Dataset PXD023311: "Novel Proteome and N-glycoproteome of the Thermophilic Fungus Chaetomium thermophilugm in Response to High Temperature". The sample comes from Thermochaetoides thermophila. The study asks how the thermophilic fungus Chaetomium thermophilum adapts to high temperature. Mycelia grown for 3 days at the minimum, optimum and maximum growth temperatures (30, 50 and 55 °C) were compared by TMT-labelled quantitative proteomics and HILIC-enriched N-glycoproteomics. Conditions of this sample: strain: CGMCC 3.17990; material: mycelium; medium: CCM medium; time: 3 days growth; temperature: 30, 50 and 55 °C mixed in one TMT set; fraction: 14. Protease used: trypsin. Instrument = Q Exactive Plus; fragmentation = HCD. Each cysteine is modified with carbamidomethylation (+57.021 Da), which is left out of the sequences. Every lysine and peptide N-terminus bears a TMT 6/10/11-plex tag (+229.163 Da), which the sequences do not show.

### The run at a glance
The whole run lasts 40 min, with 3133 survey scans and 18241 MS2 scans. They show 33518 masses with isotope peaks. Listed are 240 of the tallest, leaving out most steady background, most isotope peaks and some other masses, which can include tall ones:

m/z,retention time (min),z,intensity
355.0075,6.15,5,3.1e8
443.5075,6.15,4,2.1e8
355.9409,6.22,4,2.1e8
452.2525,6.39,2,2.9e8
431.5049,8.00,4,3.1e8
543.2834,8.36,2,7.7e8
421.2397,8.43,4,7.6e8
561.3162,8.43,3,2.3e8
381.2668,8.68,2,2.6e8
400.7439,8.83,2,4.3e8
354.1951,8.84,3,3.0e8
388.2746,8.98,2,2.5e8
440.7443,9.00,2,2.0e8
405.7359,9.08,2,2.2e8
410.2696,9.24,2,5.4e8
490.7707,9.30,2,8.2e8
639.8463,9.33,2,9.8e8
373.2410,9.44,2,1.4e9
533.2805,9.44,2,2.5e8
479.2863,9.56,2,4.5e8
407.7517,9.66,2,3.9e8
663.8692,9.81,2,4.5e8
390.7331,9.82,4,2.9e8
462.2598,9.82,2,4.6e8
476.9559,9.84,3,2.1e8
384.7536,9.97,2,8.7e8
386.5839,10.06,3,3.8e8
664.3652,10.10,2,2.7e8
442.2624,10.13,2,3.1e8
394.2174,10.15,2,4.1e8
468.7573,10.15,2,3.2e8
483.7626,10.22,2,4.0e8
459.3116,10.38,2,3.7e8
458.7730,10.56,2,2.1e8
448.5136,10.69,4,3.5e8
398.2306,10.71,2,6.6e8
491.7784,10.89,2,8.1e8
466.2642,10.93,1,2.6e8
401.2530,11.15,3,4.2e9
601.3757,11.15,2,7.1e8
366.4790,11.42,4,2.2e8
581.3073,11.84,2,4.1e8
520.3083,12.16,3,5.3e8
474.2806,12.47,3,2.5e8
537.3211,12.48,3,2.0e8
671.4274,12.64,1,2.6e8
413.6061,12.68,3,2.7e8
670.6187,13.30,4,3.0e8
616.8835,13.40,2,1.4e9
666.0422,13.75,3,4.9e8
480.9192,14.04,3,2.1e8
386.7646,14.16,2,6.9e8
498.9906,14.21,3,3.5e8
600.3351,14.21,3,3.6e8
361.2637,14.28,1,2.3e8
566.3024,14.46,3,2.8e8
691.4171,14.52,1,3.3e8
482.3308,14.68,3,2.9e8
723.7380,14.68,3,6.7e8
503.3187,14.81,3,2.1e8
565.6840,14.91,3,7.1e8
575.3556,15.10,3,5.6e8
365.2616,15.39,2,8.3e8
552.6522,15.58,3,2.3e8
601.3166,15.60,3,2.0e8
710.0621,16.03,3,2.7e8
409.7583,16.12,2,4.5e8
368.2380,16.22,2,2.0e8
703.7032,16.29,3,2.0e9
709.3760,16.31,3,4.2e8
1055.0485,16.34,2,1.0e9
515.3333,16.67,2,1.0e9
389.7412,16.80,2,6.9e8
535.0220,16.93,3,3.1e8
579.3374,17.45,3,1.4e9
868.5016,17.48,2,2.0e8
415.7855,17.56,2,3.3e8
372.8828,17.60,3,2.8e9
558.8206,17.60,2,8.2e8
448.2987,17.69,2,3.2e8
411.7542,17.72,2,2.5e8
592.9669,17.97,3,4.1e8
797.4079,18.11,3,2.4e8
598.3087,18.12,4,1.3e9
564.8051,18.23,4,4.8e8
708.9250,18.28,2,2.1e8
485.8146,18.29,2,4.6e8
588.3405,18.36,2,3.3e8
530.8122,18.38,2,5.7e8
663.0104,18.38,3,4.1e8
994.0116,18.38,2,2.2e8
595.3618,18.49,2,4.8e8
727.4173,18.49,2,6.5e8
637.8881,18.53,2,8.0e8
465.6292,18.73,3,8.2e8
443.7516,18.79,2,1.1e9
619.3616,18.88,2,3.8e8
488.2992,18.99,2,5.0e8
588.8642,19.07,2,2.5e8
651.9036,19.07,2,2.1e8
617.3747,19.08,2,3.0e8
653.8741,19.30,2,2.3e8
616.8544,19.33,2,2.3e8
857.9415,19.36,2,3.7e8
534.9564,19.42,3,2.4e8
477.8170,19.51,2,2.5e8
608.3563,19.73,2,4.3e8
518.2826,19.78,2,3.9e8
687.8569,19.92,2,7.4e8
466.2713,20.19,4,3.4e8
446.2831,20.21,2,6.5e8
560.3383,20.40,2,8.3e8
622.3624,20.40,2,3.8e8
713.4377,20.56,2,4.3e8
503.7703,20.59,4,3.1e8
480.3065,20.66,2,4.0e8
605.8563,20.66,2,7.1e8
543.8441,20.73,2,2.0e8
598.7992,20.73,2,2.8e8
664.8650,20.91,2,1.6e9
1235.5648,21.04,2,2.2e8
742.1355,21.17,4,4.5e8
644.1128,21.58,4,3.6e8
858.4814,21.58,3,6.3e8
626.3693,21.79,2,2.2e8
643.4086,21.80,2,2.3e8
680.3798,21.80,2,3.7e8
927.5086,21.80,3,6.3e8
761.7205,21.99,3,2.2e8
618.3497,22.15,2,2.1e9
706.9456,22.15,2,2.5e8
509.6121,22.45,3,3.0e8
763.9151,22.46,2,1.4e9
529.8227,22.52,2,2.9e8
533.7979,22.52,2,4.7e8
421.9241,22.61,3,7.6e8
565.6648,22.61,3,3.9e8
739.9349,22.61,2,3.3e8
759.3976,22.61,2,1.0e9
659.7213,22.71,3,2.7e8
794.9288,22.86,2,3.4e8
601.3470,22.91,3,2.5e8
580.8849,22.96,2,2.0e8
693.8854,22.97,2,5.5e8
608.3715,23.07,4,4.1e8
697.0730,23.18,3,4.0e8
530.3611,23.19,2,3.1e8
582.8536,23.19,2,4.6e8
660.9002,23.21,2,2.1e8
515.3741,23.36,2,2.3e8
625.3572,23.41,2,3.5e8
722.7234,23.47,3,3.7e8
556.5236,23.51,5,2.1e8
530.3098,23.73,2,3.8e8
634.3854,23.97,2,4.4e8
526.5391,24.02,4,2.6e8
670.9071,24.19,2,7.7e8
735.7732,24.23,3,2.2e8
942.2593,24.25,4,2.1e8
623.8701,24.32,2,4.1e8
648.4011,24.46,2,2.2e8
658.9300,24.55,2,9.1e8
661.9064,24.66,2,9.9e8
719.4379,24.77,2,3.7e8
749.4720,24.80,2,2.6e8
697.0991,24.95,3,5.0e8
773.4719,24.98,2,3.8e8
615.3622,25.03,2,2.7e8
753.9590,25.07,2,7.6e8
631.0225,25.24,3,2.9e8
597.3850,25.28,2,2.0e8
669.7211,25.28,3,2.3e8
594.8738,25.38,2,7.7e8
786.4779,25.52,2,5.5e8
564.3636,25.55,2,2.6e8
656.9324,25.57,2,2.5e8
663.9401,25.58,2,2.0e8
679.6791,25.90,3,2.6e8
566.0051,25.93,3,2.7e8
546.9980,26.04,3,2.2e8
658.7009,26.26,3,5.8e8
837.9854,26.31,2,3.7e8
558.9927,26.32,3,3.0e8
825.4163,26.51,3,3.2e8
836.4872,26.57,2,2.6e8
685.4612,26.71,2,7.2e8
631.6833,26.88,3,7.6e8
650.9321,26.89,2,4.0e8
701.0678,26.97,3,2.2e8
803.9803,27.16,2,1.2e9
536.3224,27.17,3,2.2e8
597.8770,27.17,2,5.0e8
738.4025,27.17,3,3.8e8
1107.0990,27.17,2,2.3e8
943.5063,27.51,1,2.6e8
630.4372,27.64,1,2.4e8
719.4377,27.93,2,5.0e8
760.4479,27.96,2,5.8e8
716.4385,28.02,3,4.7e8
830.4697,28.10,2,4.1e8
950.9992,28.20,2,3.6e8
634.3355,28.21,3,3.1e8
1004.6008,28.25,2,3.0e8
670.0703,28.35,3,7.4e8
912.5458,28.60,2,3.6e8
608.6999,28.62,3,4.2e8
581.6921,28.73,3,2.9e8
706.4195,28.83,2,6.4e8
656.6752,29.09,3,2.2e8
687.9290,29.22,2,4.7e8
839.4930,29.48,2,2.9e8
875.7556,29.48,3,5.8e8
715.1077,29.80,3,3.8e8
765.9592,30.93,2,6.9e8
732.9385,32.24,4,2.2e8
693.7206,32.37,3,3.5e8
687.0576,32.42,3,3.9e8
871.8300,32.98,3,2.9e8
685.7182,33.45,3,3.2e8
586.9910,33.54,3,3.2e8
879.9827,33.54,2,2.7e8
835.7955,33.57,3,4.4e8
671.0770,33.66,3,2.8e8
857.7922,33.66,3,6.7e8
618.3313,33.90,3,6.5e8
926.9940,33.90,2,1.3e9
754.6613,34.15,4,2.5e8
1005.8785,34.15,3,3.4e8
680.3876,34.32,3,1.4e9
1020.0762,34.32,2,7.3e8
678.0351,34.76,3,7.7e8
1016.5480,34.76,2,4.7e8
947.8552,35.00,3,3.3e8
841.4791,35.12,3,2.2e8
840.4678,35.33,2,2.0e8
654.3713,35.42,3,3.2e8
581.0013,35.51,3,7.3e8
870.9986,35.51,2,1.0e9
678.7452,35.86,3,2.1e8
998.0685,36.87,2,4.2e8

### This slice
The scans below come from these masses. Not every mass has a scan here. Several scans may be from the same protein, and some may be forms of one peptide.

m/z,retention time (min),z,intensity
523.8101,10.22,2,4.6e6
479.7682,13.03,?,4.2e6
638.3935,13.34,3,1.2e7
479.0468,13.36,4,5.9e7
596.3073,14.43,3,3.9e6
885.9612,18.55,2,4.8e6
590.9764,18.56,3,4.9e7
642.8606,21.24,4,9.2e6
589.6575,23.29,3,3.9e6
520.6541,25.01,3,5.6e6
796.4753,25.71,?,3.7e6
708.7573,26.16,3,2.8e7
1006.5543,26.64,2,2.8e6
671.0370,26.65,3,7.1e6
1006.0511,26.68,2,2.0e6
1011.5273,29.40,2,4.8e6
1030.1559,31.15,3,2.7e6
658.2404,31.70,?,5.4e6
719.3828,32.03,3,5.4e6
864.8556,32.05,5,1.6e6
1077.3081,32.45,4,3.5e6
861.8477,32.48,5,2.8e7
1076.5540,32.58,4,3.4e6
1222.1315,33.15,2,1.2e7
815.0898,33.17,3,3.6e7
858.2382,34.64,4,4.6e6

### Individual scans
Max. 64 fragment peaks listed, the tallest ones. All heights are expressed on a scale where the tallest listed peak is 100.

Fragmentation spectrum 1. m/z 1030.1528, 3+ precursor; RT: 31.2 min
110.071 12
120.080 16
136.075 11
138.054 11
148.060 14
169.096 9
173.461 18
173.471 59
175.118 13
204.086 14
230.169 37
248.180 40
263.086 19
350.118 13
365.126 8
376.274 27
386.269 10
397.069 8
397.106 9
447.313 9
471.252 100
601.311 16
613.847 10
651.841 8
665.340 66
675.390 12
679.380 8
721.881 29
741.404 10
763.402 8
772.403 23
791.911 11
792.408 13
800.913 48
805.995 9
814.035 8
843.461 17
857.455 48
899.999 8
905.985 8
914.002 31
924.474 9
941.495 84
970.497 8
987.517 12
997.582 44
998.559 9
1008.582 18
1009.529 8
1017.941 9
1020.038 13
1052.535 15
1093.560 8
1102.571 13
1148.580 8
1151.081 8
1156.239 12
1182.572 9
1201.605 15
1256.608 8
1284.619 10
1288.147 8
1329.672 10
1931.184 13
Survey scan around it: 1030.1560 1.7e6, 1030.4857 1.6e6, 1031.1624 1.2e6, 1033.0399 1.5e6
Annotated peaks: {"Imm-F": 120.080, "Imm-Y": 136.075, "y1": 148.060, "int PA": 169.096, "cleaved tag": 230.169, "y2": 263.086, "y3": 350.118, "int CFG": 365.126, "b1": 386.269, "b7^2": 471.252, "b9^2": 601.311, "b10^2": 665.340, "b11^2": 721.881, "b12-18^2": 763.402, "b12^2": 772.403, "b13-18^2": 791.911, "b13-17^2": 792.408, "b13^2": 800.913, "b14^2": 857.455, "b15^2": 914.002, "b7-17": 924.474, "b7": 941.495, "b16^2": 987.517, "b18-18^2": 1093.560, "b19^2": 1182.572, "b9": 1201.605, "b21^2": 1284.619, "b10": 1329.672}
Possible sequences: {"RPASNADPYQITGIIM(+15.99)ETCFGAVSDE picked at isotope +1": "99%"}

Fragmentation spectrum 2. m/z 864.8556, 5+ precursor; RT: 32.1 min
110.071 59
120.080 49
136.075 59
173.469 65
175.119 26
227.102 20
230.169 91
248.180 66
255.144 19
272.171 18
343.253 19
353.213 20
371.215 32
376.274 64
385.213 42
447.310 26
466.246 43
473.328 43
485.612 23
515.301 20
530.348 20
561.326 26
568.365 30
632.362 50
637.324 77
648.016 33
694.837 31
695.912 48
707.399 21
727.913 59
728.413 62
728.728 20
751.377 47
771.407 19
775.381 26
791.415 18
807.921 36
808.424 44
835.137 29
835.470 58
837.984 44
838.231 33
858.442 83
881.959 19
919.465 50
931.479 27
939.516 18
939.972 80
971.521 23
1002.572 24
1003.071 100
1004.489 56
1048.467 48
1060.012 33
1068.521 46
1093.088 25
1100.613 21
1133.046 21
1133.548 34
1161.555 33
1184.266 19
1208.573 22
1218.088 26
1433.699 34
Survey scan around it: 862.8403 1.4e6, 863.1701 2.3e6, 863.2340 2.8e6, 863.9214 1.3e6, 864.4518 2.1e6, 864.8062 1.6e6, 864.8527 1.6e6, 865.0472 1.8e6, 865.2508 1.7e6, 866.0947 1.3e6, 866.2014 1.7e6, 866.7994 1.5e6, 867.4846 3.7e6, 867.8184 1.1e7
Annotated peaks: {"Imm-H": 110.071, "Imm-F": 120.080, "Imm-Y": 136.075, "y1": 175.119, "cleaved tag": 230.169, "y2-17": 255.144, "y2": 272.171, "b1": 343.253, "b5^2": 385.213, "y7^2": 466.246, "b9^3": 485.612, "b3": 561.326, "b4-64": 568.365, "b4": 632.362, "y10^2": 637.324, "b13^3": 648.016, "y11^2": 694.837, "b9^2": 727.913, "b9^2 M+1": 728.413, "b15^3": 728.728, "y12^2": 751.377, "b16^3": 771.407, "y6": 775.381, "y13^2": 807.921, "y13^2 M+1": 808.424, "y14^2": 858.442, "y7": 931.479, "y15^2": 939.972, "b13^2": 971.521, "y16^2": 1004.489, "y17-17^2": 1060.012, "y17^2": 1068.521, "y18^2": 1133.046, "y18^2 M+1": 1133.548, "y27^3": 1184.266, "y20^2": 1218.088}
Possible sequences: {"LM(+15.99)AAHAEQKPWFGLEQEYTLLDLNDRPYGWPR picked at isotope +1": "90%"}

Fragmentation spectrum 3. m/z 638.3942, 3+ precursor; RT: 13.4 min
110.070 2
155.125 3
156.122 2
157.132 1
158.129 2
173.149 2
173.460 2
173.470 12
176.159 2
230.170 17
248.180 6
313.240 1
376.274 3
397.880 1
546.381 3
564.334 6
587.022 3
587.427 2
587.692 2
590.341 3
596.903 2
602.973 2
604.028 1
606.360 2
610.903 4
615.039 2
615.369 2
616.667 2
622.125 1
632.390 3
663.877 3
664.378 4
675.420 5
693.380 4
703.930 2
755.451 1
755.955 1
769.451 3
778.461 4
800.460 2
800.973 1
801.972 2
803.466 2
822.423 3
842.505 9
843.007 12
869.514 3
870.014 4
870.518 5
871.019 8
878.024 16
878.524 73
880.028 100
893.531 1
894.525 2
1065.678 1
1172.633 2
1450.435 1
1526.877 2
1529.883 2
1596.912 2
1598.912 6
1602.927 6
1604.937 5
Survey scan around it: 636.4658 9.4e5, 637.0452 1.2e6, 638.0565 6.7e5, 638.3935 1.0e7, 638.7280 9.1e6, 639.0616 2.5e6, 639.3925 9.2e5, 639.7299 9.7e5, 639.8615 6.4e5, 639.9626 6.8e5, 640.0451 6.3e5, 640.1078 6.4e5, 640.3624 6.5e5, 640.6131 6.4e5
Annotated peaks: {"cleaved tag": 230.170, "y1": 376.274, "b3^2": 546.381, "y3": 564.334, "b1": 587.427, "y6^2": 590.341, "b4^2": 610.903, "parent-18^3": 632.390, "y7^2": 663.877, "y7^2 M+1": 664.378, "b5^2": 675.420, "y4": 693.380, "b6^2": 703.930, "b7^2": 769.451, "y5": 822.423}
Possible sequences: {"KFKEEGMK": "90%"}

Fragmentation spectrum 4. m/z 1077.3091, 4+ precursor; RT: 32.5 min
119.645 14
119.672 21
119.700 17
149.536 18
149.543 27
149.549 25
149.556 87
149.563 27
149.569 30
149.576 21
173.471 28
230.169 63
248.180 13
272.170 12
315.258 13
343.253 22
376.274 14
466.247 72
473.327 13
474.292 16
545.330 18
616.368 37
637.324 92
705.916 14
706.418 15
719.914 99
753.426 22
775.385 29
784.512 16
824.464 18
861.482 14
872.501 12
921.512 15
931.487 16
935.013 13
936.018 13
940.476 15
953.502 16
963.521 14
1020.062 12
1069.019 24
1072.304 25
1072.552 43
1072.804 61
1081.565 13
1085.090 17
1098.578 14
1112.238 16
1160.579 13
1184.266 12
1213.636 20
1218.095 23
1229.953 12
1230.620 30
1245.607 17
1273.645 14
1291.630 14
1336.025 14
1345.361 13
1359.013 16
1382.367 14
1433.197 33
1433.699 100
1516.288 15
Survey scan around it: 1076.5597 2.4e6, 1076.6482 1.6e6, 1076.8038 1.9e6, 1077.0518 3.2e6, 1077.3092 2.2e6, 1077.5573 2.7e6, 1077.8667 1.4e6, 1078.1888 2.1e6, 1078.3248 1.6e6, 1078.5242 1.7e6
Annotated peaks: {"cleaved tag": 230.169, "y2": 272.170, "a1": 315.258, "b1": 343.253, "y7^2": 466.247, "b2": 474.292, "b3": 545.330, "b4": 616.368, "y10^2": 637.324, "b9^2": 719.914, "b5": 753.426, "y6": 775.385, "b6": 824.464, "b11^2": 861.482, "y7": 931.487, "b12^2": 935.013, "y29^4": 940.476, "b7": 953.502, "b13^2": 963.521, "b14^2": 1020.062, "parent-17^4": 1072.304, "parent-17^4 M+1": 1072.552, "parent-17^4 M+2": 1072.804, "b8": 1081.565, "y27^3": 1184.266, "y20^2": 1218.095, "y28^3": 1229.953, "y10": 1273.645, "y21^2": 1291.630, "y23^2": 1433.197, "y23^2 M+1": 1433.699}
Possible sequences: {"LMAAHAEQKPWFGLEQEYTLLDLNDRPYGWPR picked at isotope +3": "95%"}

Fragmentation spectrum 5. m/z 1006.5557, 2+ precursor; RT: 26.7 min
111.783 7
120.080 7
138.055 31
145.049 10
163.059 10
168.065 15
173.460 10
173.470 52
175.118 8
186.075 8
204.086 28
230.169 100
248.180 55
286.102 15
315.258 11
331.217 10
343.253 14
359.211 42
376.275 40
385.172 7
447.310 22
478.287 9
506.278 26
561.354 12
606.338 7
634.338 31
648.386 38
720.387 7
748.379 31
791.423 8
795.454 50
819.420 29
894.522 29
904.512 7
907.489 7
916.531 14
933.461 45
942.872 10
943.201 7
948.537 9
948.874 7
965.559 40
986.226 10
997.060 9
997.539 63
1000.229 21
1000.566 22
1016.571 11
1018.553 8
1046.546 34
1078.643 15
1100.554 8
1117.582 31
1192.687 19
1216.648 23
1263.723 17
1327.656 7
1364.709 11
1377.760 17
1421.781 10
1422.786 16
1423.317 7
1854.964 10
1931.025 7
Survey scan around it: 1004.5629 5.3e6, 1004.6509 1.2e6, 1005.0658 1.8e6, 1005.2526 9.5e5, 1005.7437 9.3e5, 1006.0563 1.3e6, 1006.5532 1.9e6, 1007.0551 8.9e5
Annotated peaks: {"Imm-F": 120.080, "cleaved tag": 230.169, "a1": 331.217, "b1": 359.211, "y1": 376.275, "y2": 447.310, "a2": 478.287, "b2": 506.278, "y3": 561.354, "a3": 606.338, "b3": 634.338, "y4": 648.386, "a4": 720.387, "b4": 748.379, "a5": 791.423, "y5": 795.454, "b5": 819.420, "y6": 894.522, "b6": 933.461, "y7-17": 948.537, "y7": 965.559, "parent-17^2": 997.539, "a7": 1018.553, "b7": 1046.546, "y8": 1078.643, "b8-17": 1100.554, "b8": 1117.582, "y9": 1192.687, "b9": 1216.648, "y10": 1263.723, "y11": 1377.760}
Possible sequences: {"EFQNANLAVFSNAK picked at isotope +1": "99%"}

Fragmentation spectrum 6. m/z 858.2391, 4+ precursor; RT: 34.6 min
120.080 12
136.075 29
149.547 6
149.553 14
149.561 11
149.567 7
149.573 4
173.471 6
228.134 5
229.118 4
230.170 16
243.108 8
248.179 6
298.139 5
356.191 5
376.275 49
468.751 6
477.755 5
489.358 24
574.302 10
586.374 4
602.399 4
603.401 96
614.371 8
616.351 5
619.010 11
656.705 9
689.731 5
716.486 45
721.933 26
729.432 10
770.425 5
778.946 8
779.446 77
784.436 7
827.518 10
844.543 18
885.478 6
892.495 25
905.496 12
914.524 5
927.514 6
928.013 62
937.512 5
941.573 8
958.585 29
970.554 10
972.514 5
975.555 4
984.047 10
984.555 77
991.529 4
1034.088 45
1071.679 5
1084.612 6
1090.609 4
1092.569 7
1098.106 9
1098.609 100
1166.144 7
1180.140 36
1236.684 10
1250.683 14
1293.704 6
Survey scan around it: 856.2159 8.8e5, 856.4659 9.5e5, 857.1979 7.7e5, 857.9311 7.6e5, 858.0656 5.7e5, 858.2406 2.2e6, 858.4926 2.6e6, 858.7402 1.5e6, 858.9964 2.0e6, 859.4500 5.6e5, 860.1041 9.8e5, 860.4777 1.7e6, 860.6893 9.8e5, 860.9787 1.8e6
Annotated peaks: {"Imm-Y": 136.075, "int LN": 228.134, "int VE": 229.118, "cleaved tag": 230.170, "int NQ": 243.108, "int PEA": 298.139, "int LNQ": 356.191, "y1": 376.275, "y2": 489.358, "b3": 574.302, "y3-17": 586.374, "y3": 603.401, "y4": 716.486, "b9^2": 721.933, "b10^2": 779.446, "b5": 784.436, "y5-17": 827.518, "y5": 844.543, "b6": 885.478, "b12^2": 892.495, "b13^2": 928.013, "y6": 958.585, "b7": 972.514, "b14-18^2": 975.555, "b14^2": 984.555, "b15^2": 1034.088, "y7": 1071.679, "b16^2": 1098.609, "b17^2": 1180.140, "b18^2": 1236.684, "b19^2": 1293.704}
Possible sequences: {"ENTPLTSIKDPEALVEYLNQINLK": "99%"}

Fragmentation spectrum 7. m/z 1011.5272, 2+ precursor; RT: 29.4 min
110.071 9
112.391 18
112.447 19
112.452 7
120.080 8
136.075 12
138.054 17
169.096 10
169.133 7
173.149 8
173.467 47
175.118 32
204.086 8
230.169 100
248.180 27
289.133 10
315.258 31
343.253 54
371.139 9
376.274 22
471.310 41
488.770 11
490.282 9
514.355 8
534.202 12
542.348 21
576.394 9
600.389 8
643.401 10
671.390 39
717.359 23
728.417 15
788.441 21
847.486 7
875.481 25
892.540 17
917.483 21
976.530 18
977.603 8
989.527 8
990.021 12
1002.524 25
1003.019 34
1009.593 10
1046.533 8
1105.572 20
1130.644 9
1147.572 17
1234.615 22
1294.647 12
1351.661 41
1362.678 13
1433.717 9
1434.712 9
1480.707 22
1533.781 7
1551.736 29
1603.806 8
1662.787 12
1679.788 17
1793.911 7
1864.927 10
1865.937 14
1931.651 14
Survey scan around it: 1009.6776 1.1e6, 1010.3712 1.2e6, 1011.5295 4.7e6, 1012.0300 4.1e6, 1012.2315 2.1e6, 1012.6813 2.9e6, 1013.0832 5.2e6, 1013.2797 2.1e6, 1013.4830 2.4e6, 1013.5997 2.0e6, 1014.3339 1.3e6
Annotated peaks: {"Imm-F": 120.080, "y1": 175.118, "cleaved tag": 230.169, "y2-17": 289.133, "a1": 315.258, "b1": 343.253, "b2": 471.310, "y4": 490.282, "a3": 514.355, "b3": 542.348, "b4": 671.390, "b5": 728.417, "y7": 788.441, "a6": 847.486, "b6": 875.481, "y8": 917.483, "b7": 976.530, "parent-18^2": 1002.524, "parent-17^2": 1003.019, "y9": 1046.533, "b8": 1105.572, "y10": 1147.572, "b9": 1234.615, "y11": 1294.647, "y12": 1351.661, "b10": 1362.678, "b11": 1433.717, "b11 M+1": 1434.712, "y13": 1480.707, "y14": 1551.736, "b13": 1603.806, "y15-17": 1662.787, "y15": 1679.788}
Possible sequences: {"LQAEGFTEEQAVALMR": "99%"}

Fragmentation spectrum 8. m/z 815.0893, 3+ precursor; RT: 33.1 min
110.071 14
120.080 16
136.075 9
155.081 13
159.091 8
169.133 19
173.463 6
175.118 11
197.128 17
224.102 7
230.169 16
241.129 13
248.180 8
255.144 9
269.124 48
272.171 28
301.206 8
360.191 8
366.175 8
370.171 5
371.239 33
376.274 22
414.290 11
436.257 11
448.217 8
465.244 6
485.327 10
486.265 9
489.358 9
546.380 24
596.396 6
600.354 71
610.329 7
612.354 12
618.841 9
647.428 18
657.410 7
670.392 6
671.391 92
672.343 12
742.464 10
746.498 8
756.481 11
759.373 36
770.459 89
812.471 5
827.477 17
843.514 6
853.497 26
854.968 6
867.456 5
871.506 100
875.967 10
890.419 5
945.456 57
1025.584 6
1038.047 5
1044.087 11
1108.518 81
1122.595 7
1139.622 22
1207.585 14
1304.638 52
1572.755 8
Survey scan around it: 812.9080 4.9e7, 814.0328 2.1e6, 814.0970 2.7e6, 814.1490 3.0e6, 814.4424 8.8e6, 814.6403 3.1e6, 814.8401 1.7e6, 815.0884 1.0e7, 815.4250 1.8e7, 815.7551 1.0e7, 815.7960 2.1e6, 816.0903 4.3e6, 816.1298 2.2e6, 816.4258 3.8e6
Annotated peaks: {"Imm-Y": 136.075, "int PG": 155.081, "Imm-W": 159.091, "int PV-28": 169.133, "y1": 175.118, "int PV": 197.128, "cleaved tag": 230.169, "y2-17": 255.144, "int PGN": 269.124, "y2": 272.171, "b1": 301.206, "int PVY": 360.191, "int PGNP": 366.175, "int TPGN": 370.171, "y3": 371.239, "b2": 414.290, "int PGNPV": 465.244, "b3": 485.327, "y4": 486.265, "b4": 600.354, "b5": 671.391, "y5": 672.343, "a6": 742.464, "y6": 759.373, "b6": 770.459, "a7": 843.514, "b7-18": 853.497, "b7": 871.506, "y7": 945.456, "b9": 1025.584, "y8": 1108.518, "b10-17": 1122.595, "b10": 1139.622, "y9": 1207.585, "y10": 1304.638, "y13": 1572.755}
Possible sequences: {"ALADAVTPGNPVYWSWDVPR": "99%"}

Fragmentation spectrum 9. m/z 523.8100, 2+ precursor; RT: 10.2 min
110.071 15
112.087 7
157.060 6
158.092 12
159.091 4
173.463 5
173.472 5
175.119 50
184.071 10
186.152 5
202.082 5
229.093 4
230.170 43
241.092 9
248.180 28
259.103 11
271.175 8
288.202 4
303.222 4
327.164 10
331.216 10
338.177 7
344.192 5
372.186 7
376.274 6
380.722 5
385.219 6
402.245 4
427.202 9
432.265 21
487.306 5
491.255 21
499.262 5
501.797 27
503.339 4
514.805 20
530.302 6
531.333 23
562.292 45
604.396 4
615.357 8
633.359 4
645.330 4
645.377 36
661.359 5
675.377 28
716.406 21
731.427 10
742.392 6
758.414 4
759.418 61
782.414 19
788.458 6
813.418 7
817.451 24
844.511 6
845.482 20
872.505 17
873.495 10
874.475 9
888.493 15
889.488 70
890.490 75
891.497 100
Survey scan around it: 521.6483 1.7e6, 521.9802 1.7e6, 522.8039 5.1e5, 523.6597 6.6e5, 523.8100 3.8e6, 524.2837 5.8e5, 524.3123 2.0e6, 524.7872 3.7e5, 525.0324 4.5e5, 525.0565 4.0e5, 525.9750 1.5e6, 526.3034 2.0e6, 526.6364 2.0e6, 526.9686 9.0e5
Annotated peaks: {"Imm-R-17": 112.087, "y1-17": 158.092, "y1": 175.119, "cleaved tag": 230.170, "y2-17": 271.175, "y2": 288.202, "a1": 303.222, "b1": 331.216, "y3-17": 385.219, "y3": 402.245, "b2": 432.265, "y4-17": 499.262, "a3": 503.339, "parent-18^2": 514.805, "b3": 531.333, "y5": 615.357, "b4": 645.377, "y6": 716.406, "a5": 731.427, "b5-17": 742.392, "b5": 759.418, "a6": 844.511, "b6": 872.505}
Possible sequences: {"TTVNNLR": "99%"}

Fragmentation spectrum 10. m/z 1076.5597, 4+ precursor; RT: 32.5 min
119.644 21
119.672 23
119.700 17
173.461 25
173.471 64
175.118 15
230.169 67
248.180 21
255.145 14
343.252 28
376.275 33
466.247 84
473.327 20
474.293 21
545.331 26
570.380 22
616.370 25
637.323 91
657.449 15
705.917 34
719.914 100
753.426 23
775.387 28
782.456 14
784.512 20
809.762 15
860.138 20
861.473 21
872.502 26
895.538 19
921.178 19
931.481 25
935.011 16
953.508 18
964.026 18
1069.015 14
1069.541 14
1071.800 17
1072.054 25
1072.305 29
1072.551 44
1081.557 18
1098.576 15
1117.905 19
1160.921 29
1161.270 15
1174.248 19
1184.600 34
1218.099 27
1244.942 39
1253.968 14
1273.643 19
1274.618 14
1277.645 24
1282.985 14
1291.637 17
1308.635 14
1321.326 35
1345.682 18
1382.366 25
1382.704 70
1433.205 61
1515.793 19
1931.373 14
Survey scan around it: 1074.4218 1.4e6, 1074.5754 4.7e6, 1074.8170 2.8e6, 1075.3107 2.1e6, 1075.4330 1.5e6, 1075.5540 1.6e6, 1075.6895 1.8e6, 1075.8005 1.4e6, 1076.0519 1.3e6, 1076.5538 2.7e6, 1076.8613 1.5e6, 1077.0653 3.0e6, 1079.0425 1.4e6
Annotated peaks: {"y1": 175.118, "cleaved tag": 230.169, "y2-17": 255.145, "b1": 343.252, "y7^2": 466.247, "b2": 474.293, "b3": 545.331, "b4": 616.370, "y10^2": 637.323, "b9^2": 719.914, "b5": 753.426, "y6": 775.387, "b11^2": 861.473, "y7": 931.481, "b12^2": 935.011, "b7": 953.508, "parent-18^4": 1072.054, "parent-17^4": 1072.305, "parent-17^4 M+1": 1072.551, "b8": 1081.557, "y20^2": 1218.099, "y10": 1273.643, "y21^2": 1291.637, "y23^2": 1433.205, "b22^2": 1515.793}
Possible sequences: {"LMAAHAEQKPWFGLEQEYTLLDLNDRPYGWPR": "90%"}

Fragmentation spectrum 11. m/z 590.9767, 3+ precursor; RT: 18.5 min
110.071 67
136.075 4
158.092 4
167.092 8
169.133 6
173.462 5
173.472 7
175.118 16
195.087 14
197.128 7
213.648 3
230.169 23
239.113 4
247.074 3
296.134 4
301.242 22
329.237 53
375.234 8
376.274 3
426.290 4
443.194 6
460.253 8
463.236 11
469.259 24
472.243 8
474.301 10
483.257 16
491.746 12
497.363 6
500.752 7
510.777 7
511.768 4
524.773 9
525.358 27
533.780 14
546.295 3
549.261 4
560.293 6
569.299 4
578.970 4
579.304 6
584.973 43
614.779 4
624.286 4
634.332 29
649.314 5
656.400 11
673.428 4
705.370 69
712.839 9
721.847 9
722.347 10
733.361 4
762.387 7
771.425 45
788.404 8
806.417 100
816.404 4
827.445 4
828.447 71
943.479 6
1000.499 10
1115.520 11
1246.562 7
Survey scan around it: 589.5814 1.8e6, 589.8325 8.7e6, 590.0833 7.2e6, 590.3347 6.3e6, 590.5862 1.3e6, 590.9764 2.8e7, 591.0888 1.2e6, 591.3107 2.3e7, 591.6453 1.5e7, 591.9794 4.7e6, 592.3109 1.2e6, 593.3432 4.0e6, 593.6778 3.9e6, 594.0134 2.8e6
Annotated peaks: {"Imm-H": 110.071, "y1-17": 158.092, "int GH-28": 167.092, "int PV-28": 169.133, "y1": 175.118, "int GH": 195.087, "int PV": 197.128, "cleaved tag": 230.169, "int HT": 239.113, "int MD": 247.074, "int GHT": 296.134, "a1": 301.242, "b1": 329.237, "y3": 375.234, "b2": 426.290, "int PVMD": 443.194, "y8-18^2": 463.236, "y8^2": 472.243, "y4": 474.301, "b7^2": 483.257, "y9-18^2": 491.746, "a3": 497.363, "y9^2": 500.752, "b8-18^2": 524.773, "b3": 525.358, "b8^2": 533.780, "y10-18^2": 549.261, "b9-18^2": 560.293, "b9^2": 569.299, "parent-18^3": 584.973, "y11-18^2": 614.779, "y5": 634.332, "b10^2": 649.314, "b4": 656.400, "y6": 705.370, "y13-18^2": 712.839, "y13^2": 721.847, "y13^2 M+1": 722.347, "b12-18^2": 733.361, "b5": 771.425, "y7-18": 788.404, "y7": 806.417, "b6": 828.447, "y8": 943.479, "y9": 1000.499, "y10": 1115.520, "y11": 1246.562}
Possible sequences: {"VPVMDGHTACVSLR": "99%"}

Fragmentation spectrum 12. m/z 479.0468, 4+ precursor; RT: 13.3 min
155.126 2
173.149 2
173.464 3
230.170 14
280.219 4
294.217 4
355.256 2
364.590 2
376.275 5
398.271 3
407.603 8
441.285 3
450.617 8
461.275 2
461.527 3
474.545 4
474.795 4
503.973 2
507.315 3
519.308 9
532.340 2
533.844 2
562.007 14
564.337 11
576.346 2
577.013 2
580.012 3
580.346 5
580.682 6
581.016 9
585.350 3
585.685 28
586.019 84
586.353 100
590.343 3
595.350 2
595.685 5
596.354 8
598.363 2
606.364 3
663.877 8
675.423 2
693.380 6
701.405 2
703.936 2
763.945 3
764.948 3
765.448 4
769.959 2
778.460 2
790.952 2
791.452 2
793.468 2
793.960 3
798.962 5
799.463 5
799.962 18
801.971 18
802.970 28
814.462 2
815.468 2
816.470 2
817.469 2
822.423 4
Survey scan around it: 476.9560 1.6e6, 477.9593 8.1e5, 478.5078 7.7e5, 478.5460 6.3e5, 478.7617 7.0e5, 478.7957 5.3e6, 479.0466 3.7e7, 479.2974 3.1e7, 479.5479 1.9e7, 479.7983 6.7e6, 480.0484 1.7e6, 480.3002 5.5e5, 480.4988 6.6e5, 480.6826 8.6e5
Same neutral mass as scan 3, at another charge and at about the same time. Shared peaks include that scan's b5^2, b6^2, y1, y3, y4, y5, y6^2 and y7^2.
Annotated peaks: {"cleaved tag": 230.170, "b1^2": 294.217, "b3^3": 364.590, "y1": 376.275, "b4^3": 407.603, "b5^3": 450.617, "parent-18^4": 474.545, "parent-17^4": 474.795, "y2": 507.315, "y3": 564.337, "y6^2": 590.343, "y7^2": 663.877, "b5^2": 675.423, "y4": 693.380, "b6^2": 703.936, "y5": 822.423}
Possible sequences: {"KFKEEGMK": "90%"}

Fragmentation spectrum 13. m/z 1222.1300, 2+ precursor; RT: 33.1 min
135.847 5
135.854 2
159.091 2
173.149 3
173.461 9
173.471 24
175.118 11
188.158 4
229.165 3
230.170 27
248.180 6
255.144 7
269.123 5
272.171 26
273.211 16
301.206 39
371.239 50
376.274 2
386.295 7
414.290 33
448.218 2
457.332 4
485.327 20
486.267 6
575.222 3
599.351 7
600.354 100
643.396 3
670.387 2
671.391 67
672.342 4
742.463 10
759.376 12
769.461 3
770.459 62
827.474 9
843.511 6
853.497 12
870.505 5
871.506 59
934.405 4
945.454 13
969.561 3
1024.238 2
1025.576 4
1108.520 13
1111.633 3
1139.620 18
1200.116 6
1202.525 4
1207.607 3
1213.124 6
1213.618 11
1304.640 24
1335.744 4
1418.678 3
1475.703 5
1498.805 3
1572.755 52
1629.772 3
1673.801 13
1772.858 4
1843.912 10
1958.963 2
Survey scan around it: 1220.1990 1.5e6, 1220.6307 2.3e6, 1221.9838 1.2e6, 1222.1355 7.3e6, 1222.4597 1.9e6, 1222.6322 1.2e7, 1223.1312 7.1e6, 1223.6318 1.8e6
Same neutral mass as scan 8, at another charge and at about the same time. Shared peaks include scan 8's y3, y4, y5, y6, y7, y8, y10 and y13.
Annotated peaks: {"Imm-W": 159.091, "y1": 175.118, "cleaved tag": 230.170, "y2-17": 255.144, "int PGN": 269.123, "y2": 272.171, "a1": 273.211, "b1": 301.206, "y3": 371.239, "a2": 386.295, "b2": 414.290, "a3": 457.332, "b3": 485.327, "y4": 486.267, "int WSWD": 575.222, "b4": 600.354, "a5": 643.396, "b5": 671.391, "y5": 672.342, "a6": 742.463, "y6": 759.376, "b6": 770.459, "a7": 843.511, "b7-18": 853.497, "b7": 871.506, "y7": 945.454, "b9": 1025.576, "y8": 1108.520, "a10": 1111.633, "b10": 1139.620, "parent-18^2": 1213.124, "parent-17^2": 1213.618, "y10": 1304.640, "b12": 1335.744, "y11": 1418.678, "y12": 1475.703, "b13": 1498.805, "y13": 1572.755, "y14": 1673.801, "y15": 1772.858, "y16": 1843.912}
Possible sequences: {"ALADAVTPGNPVYWSWDVPR": "99%"}

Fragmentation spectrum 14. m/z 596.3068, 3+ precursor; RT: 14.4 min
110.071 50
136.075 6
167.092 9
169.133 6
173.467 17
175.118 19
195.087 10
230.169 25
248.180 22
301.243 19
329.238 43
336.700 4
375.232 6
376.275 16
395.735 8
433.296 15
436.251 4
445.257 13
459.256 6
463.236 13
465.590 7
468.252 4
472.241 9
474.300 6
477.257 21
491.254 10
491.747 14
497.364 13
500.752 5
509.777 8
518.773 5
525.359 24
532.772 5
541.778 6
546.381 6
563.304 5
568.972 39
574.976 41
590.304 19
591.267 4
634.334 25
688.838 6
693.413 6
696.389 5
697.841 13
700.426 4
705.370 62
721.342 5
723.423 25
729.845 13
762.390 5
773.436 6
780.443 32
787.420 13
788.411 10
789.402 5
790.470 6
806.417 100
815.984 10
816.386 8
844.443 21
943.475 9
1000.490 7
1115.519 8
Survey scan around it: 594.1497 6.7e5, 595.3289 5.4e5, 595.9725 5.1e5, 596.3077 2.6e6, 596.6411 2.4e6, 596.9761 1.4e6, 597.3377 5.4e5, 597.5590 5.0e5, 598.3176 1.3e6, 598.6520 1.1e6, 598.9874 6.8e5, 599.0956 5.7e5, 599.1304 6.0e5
Against scan 11, the neutral mass is about 15.99 Da heavier. Shared peaks include that scan's y5, y6, y7, y8, y8^2, y9, y9^2 and y10. Shifted by that mass, divided by the ion's charge: that scan's b5 to 787.420, b6 to 844.443, b7^2 to 491.254, b8^2 to 541.778, y13^2 to 729.845.
Annotated peaks: {"Imm-H": 110.071, "int GH-28": 167.092, "y1": 175.118, "int GH": 195.087, "cleaved tag": 230.169, "a1": 301.243, "b1": 329.238, "y3": 375.232, "y8-18^2": 463.236, "y8^2": 472.241, "y4": 474.300, "b7^2": 491.254, "y9-18^2": 491.747, "a3": 497.364, "y9^2": 500.752, "b3": 525.359, "b8-18^2": 532.772, "b8^2": 541.778, "parent-64^3": 574.976, "parent-18^3": 590.304, "y5": 634.334, "b11-18^2": 697.841, "y6": 705.370, "b5-64": 723.423, "y13^2": 729.845, "b6-64": 780.443, "b5": 787.420, "y7-18": 788.411, "y7": 806.417, "b6": 844.443, "y8": 943.475, "y9": 1000.490, "y10": 1115.519}
Possible sequences: {"VPVM(+15.99)DGHTACVSLR": "99%"}

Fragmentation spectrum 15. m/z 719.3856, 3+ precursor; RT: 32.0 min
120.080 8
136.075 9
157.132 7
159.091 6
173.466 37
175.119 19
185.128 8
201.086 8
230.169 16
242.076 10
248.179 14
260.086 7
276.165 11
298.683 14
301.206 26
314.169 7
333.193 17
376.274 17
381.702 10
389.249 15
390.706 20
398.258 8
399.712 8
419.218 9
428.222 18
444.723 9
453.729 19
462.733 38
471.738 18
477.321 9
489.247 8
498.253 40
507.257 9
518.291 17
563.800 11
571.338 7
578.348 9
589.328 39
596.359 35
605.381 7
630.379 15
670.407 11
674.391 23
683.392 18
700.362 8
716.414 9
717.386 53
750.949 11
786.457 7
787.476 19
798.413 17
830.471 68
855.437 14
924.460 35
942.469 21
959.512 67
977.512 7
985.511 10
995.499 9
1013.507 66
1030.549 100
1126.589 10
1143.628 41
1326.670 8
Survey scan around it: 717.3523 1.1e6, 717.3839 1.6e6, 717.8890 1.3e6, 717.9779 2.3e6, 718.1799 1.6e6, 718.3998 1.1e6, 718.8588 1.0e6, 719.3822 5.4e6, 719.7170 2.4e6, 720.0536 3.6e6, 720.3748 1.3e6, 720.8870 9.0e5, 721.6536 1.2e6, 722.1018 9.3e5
Annotated peaks: {"int AL-28": 157.132, "y1": 175.119, "int AL": 185.128, "int AE": 201.086, "cleaved tag": 230.169, "int SDG-18": 242.076, "int SDG": 260.086, "y2": 276.165, "b1": 301.206, "int LAE": 314.169, "y3": 389.249, "b2": 398.258, "y4": 518.291, "b4-18": 578.348, "y5": 589.328, "b4": 596.359, "b5": 683.392, "y6-17": 700.362, "y6": 717.386, "b6": 798.413, "y7": 830.471, "b7": 855.437, "b8-18": 924.460, "b8": 942.469, "y8": 959.512, "a9": 985.511, "b9-18": 995.499, "b9": 1013.507, "y9": 1030.549, "b10": 1126.589, "y10": 1143.628, "b12": 1326.670}
Possible sequences: {"APPTSDGSALAELQAELTR": "99%"}

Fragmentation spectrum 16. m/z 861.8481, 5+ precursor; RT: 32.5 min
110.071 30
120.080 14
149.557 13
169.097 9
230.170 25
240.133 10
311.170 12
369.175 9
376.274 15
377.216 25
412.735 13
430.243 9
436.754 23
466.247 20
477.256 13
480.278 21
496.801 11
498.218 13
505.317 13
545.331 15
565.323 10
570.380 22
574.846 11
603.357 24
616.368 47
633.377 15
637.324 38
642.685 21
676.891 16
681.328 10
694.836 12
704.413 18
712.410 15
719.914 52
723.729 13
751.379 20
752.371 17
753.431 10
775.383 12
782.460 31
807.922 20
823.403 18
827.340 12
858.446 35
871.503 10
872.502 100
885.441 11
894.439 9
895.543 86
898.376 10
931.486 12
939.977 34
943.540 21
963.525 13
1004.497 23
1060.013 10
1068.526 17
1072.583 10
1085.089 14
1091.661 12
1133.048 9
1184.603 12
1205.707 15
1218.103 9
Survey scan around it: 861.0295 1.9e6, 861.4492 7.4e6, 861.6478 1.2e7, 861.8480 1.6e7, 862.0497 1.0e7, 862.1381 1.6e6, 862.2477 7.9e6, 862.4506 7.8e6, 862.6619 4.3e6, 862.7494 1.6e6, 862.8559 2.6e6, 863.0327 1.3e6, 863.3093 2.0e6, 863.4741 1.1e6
Annotated peaks: {"Imm-H": 110.071, "Imm-F": 120.080, "cleaved tag": 230.170, "y7^3": 311.170, "b5^2": 377.216, "b6^2": 412.735, "y7^2": 466.247, "b7^2": 477.256, "b9^3": 480.278, "b3": 545.331, "b4": 616.368, "y10^2": 637.324, "b13^3": 642.685, "y11^2": 694.836, "b9^2": 719.914, "y12^2": 751.379, "b5": 753.431, "y6": 775.383, "y13^2": 807.922, "y14^2": 858.446, "y7": 931.486, "y15^2": 939.977, "b13^2": 963.525, "y16^2": 1004.497, "y17-17^2": 1060.013, "y17^2": 1068.526, "y18^2": 1133.048, "y20^2": 1218.103}
Possible sequences: {"LMAAHAEQKPWFGLEQEYTLLDLNDRPYGWPR picked at isotope +2": "99%"}

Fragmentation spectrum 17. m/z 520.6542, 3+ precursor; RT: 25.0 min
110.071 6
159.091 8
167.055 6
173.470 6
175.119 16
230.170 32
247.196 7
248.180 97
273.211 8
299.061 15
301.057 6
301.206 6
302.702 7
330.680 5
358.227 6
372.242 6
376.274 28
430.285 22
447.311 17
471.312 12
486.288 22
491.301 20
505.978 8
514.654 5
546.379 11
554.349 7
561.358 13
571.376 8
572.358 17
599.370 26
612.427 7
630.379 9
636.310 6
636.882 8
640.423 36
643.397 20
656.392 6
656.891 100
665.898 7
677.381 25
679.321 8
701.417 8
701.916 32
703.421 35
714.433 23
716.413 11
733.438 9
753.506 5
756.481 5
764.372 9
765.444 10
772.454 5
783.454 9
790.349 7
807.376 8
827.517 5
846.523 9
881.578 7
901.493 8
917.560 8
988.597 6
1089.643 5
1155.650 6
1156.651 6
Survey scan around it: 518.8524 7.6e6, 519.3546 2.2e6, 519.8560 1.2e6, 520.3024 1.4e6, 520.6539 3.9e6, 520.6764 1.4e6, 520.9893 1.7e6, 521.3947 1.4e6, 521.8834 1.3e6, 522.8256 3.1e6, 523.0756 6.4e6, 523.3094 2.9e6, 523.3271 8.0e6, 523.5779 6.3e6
Annotated peaks: {"y1": 175.119, "cleaved tag": 230.170, "y5^2": 430.285, "b2": 471.312, "y6-17^2": 486.288, "parent-18^3": 514.654, "b3-18": 554.349, "b3": 572.358, "b7^2": 636.882, "y6": 988.597, "y7": 1089.643}
Possible sequences: {"LQTEVKN(+0.98)LR": "55%", "another sequence or form": "45%"}

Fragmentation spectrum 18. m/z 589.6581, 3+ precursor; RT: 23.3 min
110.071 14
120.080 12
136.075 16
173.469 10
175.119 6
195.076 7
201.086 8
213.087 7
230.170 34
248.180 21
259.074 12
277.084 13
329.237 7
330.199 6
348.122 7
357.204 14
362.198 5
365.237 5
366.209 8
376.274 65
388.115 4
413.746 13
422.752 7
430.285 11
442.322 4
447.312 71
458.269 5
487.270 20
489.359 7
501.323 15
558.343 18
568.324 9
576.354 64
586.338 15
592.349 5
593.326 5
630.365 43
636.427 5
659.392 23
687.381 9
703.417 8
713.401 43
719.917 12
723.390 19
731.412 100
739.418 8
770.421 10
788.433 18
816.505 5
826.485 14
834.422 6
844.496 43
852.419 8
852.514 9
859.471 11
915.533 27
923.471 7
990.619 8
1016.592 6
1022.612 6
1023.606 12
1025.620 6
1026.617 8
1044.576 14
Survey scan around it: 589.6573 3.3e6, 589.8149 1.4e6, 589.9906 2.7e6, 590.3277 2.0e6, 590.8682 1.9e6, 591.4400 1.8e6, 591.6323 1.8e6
Annotated peaks: {"int AE": 201.086, "cleaved tag": 230.170, "int EM(+15.99)-18": 259.074, "int EM(+15.99)": 277.084, "y4-64^2": 330.199, "int AEM(+15.99)": 348.122, "y4^2": 362.198, "y1": 376.274, "b2": 430.285, "y2": 447.312, "b3": 501.323, "y3-18": 558.343, "parent-64^3": 568.324, "y3": 576.354, "b4": 630.365, "y4-64": 659.392, "a5": 703.417, "b5-18": 713.401, "y4": 723.390, "b5": 731.412, "y5-64": 788.433, "a6": 816.505, "b6-18": 826.485, "y5-18": 834.422, "b6": 844.496, "y6-64": 859.471, "b7": 915.533, "y6": 923.471, "b8": 1044.576}
Possible sequences: {"SIAETLAEM(+15.99)EAK": "99%"}

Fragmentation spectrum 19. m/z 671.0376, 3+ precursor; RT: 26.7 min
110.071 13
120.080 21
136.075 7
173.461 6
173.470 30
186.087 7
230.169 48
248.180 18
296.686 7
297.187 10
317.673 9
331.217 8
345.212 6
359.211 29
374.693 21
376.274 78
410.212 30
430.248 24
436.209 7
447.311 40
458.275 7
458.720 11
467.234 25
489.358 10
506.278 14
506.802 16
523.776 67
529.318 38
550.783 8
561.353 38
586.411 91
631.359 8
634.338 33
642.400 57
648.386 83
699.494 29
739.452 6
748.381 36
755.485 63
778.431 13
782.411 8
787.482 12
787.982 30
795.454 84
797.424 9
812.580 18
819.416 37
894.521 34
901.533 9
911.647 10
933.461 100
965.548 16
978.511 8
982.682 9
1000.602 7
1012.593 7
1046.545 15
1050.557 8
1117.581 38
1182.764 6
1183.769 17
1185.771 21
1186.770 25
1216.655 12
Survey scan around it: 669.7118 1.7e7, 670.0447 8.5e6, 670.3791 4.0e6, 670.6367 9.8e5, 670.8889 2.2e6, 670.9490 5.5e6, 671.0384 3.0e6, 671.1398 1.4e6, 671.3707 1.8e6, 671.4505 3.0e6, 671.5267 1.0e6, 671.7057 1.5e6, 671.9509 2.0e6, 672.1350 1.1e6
Annotated peaks: {"Imm-F": 120.080, "int NA": 186.087, "cleaved tag": 230.169, "a1": 331.217, "b1": 359.211, "y1": 376.274, "y2": 447.311, "b2": 506.278, "y3": 561.353, "y4-17": 631.359, "b3": 634.338, "y4": 648.386, "b4": 748.381, "y5-17": 778.431, "y5": 795.454, "b5": 819.416, "y6": 894.521, "b6": 933.461, "b7": 1046.545, "b8": 1117.581, "b9": 1216.655}
Possible sequences: {"EFQNANLAVFSNAK": "99%"}
Likely also present: EAVLLPIK, charge 2, m/z 670.95; its peaks: b2 430.248, y2 489.358, b3 529.318, y3 586.411, b4 642.400, y4 699.494, b5 755.485, y5 812.580, y6 911.647, y7 982.682

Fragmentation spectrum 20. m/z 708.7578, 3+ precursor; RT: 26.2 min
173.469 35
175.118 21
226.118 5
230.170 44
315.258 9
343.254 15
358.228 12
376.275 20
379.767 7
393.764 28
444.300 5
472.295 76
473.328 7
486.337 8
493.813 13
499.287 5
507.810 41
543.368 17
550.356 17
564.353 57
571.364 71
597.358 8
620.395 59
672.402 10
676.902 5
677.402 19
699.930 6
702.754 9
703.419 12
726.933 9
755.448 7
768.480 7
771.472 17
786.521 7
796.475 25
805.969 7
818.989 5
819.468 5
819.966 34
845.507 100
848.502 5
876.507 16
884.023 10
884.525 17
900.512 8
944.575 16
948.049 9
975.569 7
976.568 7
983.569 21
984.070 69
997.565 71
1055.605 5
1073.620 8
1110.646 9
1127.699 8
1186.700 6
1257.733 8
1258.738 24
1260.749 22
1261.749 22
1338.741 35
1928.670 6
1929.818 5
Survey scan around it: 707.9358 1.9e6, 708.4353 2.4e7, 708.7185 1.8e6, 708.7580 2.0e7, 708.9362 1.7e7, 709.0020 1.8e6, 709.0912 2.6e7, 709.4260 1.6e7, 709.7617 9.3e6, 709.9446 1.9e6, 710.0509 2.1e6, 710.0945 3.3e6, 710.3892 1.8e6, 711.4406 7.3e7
Annotated peaks: {"y1": 175.118, "cleaved tag": 230.170, "b1": 358.228, "b3^2": 393.764, "y4": 486.337, "y9^2": 499.287, "b5^2": 507.810, "b6^2": 564.353, "y6": 672.402, "b8^2": 677.402, "parent-18^3": 702.754, "b9^2": 726.933, "b10^2": 755.448, "y7": 771.472, "b3": 786.521, "b11^2": 819.966, "y13^2": 848.502, "b12^2": 876.507, "y14^2": 884.023, "y14^2 M+1": 884.525, "y8": 900.512, "b14^2": 975.569, "y9": 997.565, "y10": 1110.646, "b6": 1127.699, "y12": 1338.741}
Possible sequences: {"QAKPMLPEVGELVVR": "99%"}

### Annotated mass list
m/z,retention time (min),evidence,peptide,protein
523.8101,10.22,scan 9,TTVNNLR,GRIP domain-containing protein (G0S0U9)
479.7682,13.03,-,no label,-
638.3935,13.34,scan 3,KFKEEGMK,Isocitrate lyase (G0S0P9)
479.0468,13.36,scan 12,KFKEEGMK,Isocitrate lyase (G0S0P9)
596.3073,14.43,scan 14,VPVM(+15.99)DGHTACVSLR,Aspartate-semialdehyde dehydrogenase (G0S1T1)
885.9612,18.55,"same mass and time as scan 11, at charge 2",VPVMDGHTACVSLR,Aspartate-semialdehyde dehydrogenase (G0S1T1)
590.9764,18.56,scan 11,VPVMDGHTACVSLR,Aspartate-semialdehyde dehydrogenase (G0S1T1)
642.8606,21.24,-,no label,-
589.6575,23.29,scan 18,SIAETLAEM(+15.99)EAK,Isocitrate lyase (G0S0P9)
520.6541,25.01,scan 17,LQTEVKN(+0.98)LR (uncertain),"GRIP domain-containing protein (G0S0U9), if the peptide is right"
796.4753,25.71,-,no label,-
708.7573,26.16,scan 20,QAKPMLPEVGELVVR,Aspartate-semialdehyde dehydrogenase (G0S1T1)
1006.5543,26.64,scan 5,EFQNANLAVFSNAK picked at isotope +1,Aspartate-semialdehyde dehydrogenase (G0S1T1)
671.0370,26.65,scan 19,EFQNANLAVFSNAK,Aspartate-semialdehyde dehydrogenase (G0S1T1)
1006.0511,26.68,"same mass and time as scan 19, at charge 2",EFQNANLAVFSNAK,Aspartate-semialdehyde dehydrogenase (G0S1T1)
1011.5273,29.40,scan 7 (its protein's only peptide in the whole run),LQAEGFTEEQAVALMR,DUF1640 domain-containing protein (G0SHP9) (rests on one peptide)
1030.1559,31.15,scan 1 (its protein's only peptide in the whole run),RPASNADPYQITGIIM(+15.99)ETCFGAVSDE picked at isotope +1,Glutamine synthetase (G0SE59) (rests on one peptide)
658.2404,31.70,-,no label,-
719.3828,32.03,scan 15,APPTSDGSALAELQAELTR,GRIP domain-containing protein (G0S0U9)
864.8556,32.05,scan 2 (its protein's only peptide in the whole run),LM(+15.99)AAHAEQKPWFGLEQEYTLLDLNDRPYGWPR picked at isotope +1,Glutamine synthetase (G0SE59) (rests on one peptide)
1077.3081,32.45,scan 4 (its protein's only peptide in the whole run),LMAAHAEQKPWFGLEQEYTLLDLNDRPYGWPR picked at isotope +3,Glutamine synthetase (G0SE59) (rests on one peptide)
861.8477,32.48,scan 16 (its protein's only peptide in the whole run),LMAAHAEQKPWFGLEQEYTLLDLNDRPYGWPR picked at isotope +2,Glutamine synthetase (G0SE59) (rests on one peptide)
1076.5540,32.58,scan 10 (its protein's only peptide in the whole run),LMAAHAEQKPWFGLEQEYTLLDLNDRPYGWPR,Glutamine synthetase (G0SE59) (rests on one peptide)
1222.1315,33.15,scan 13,ALADAVTPGNPVYWSWDVPR,Isocitrate lyase (G0S0P9)
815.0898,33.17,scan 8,ALADAVTPGNPVYWSWDVPR,Isocitrate lyase (G0S0P9)
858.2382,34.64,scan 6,ENTPLTSIKDPEALVEYLNQINLK,GRIP domain-containing protein (G0S0U9)

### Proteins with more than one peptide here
- Scans 1, 2, 4, 10 and 16: 2 peptides of Glutamine synthetase (CTHT_0062540, G0SE59, Chaetomium thermophilum). These scans cover residues 121-152 and 338-363 of its 363 residues.
- Scans 3, 8, 12, 13 and 18: 3 peptides of Isocitrate lyase (CTHT_0010800, G0S0P9, Chaetomium thermophilum). These scans cover residues 300-311, 372-391 and 503-510 of its 566 residues.
- Scans 5, 11, 14, 19 and 20: 3 peptides of Aspartate-semialdehyde dehydrogenase (CTHT_0014710, G0S1T1, Chaetomium thermophilum). These scans cover residues 56-70, 98-111 and 245-258 of its 362 residues.
- Scans 6, 9 and 15: 3 peptides of GRIP domain-containing protein (CTHT_0011310, G0S0U9, Chaetomium thermophilum). These scans cover residues 197-220, 538-556 and 989-995 of its 1110 residues. Scan 17 may belong here too.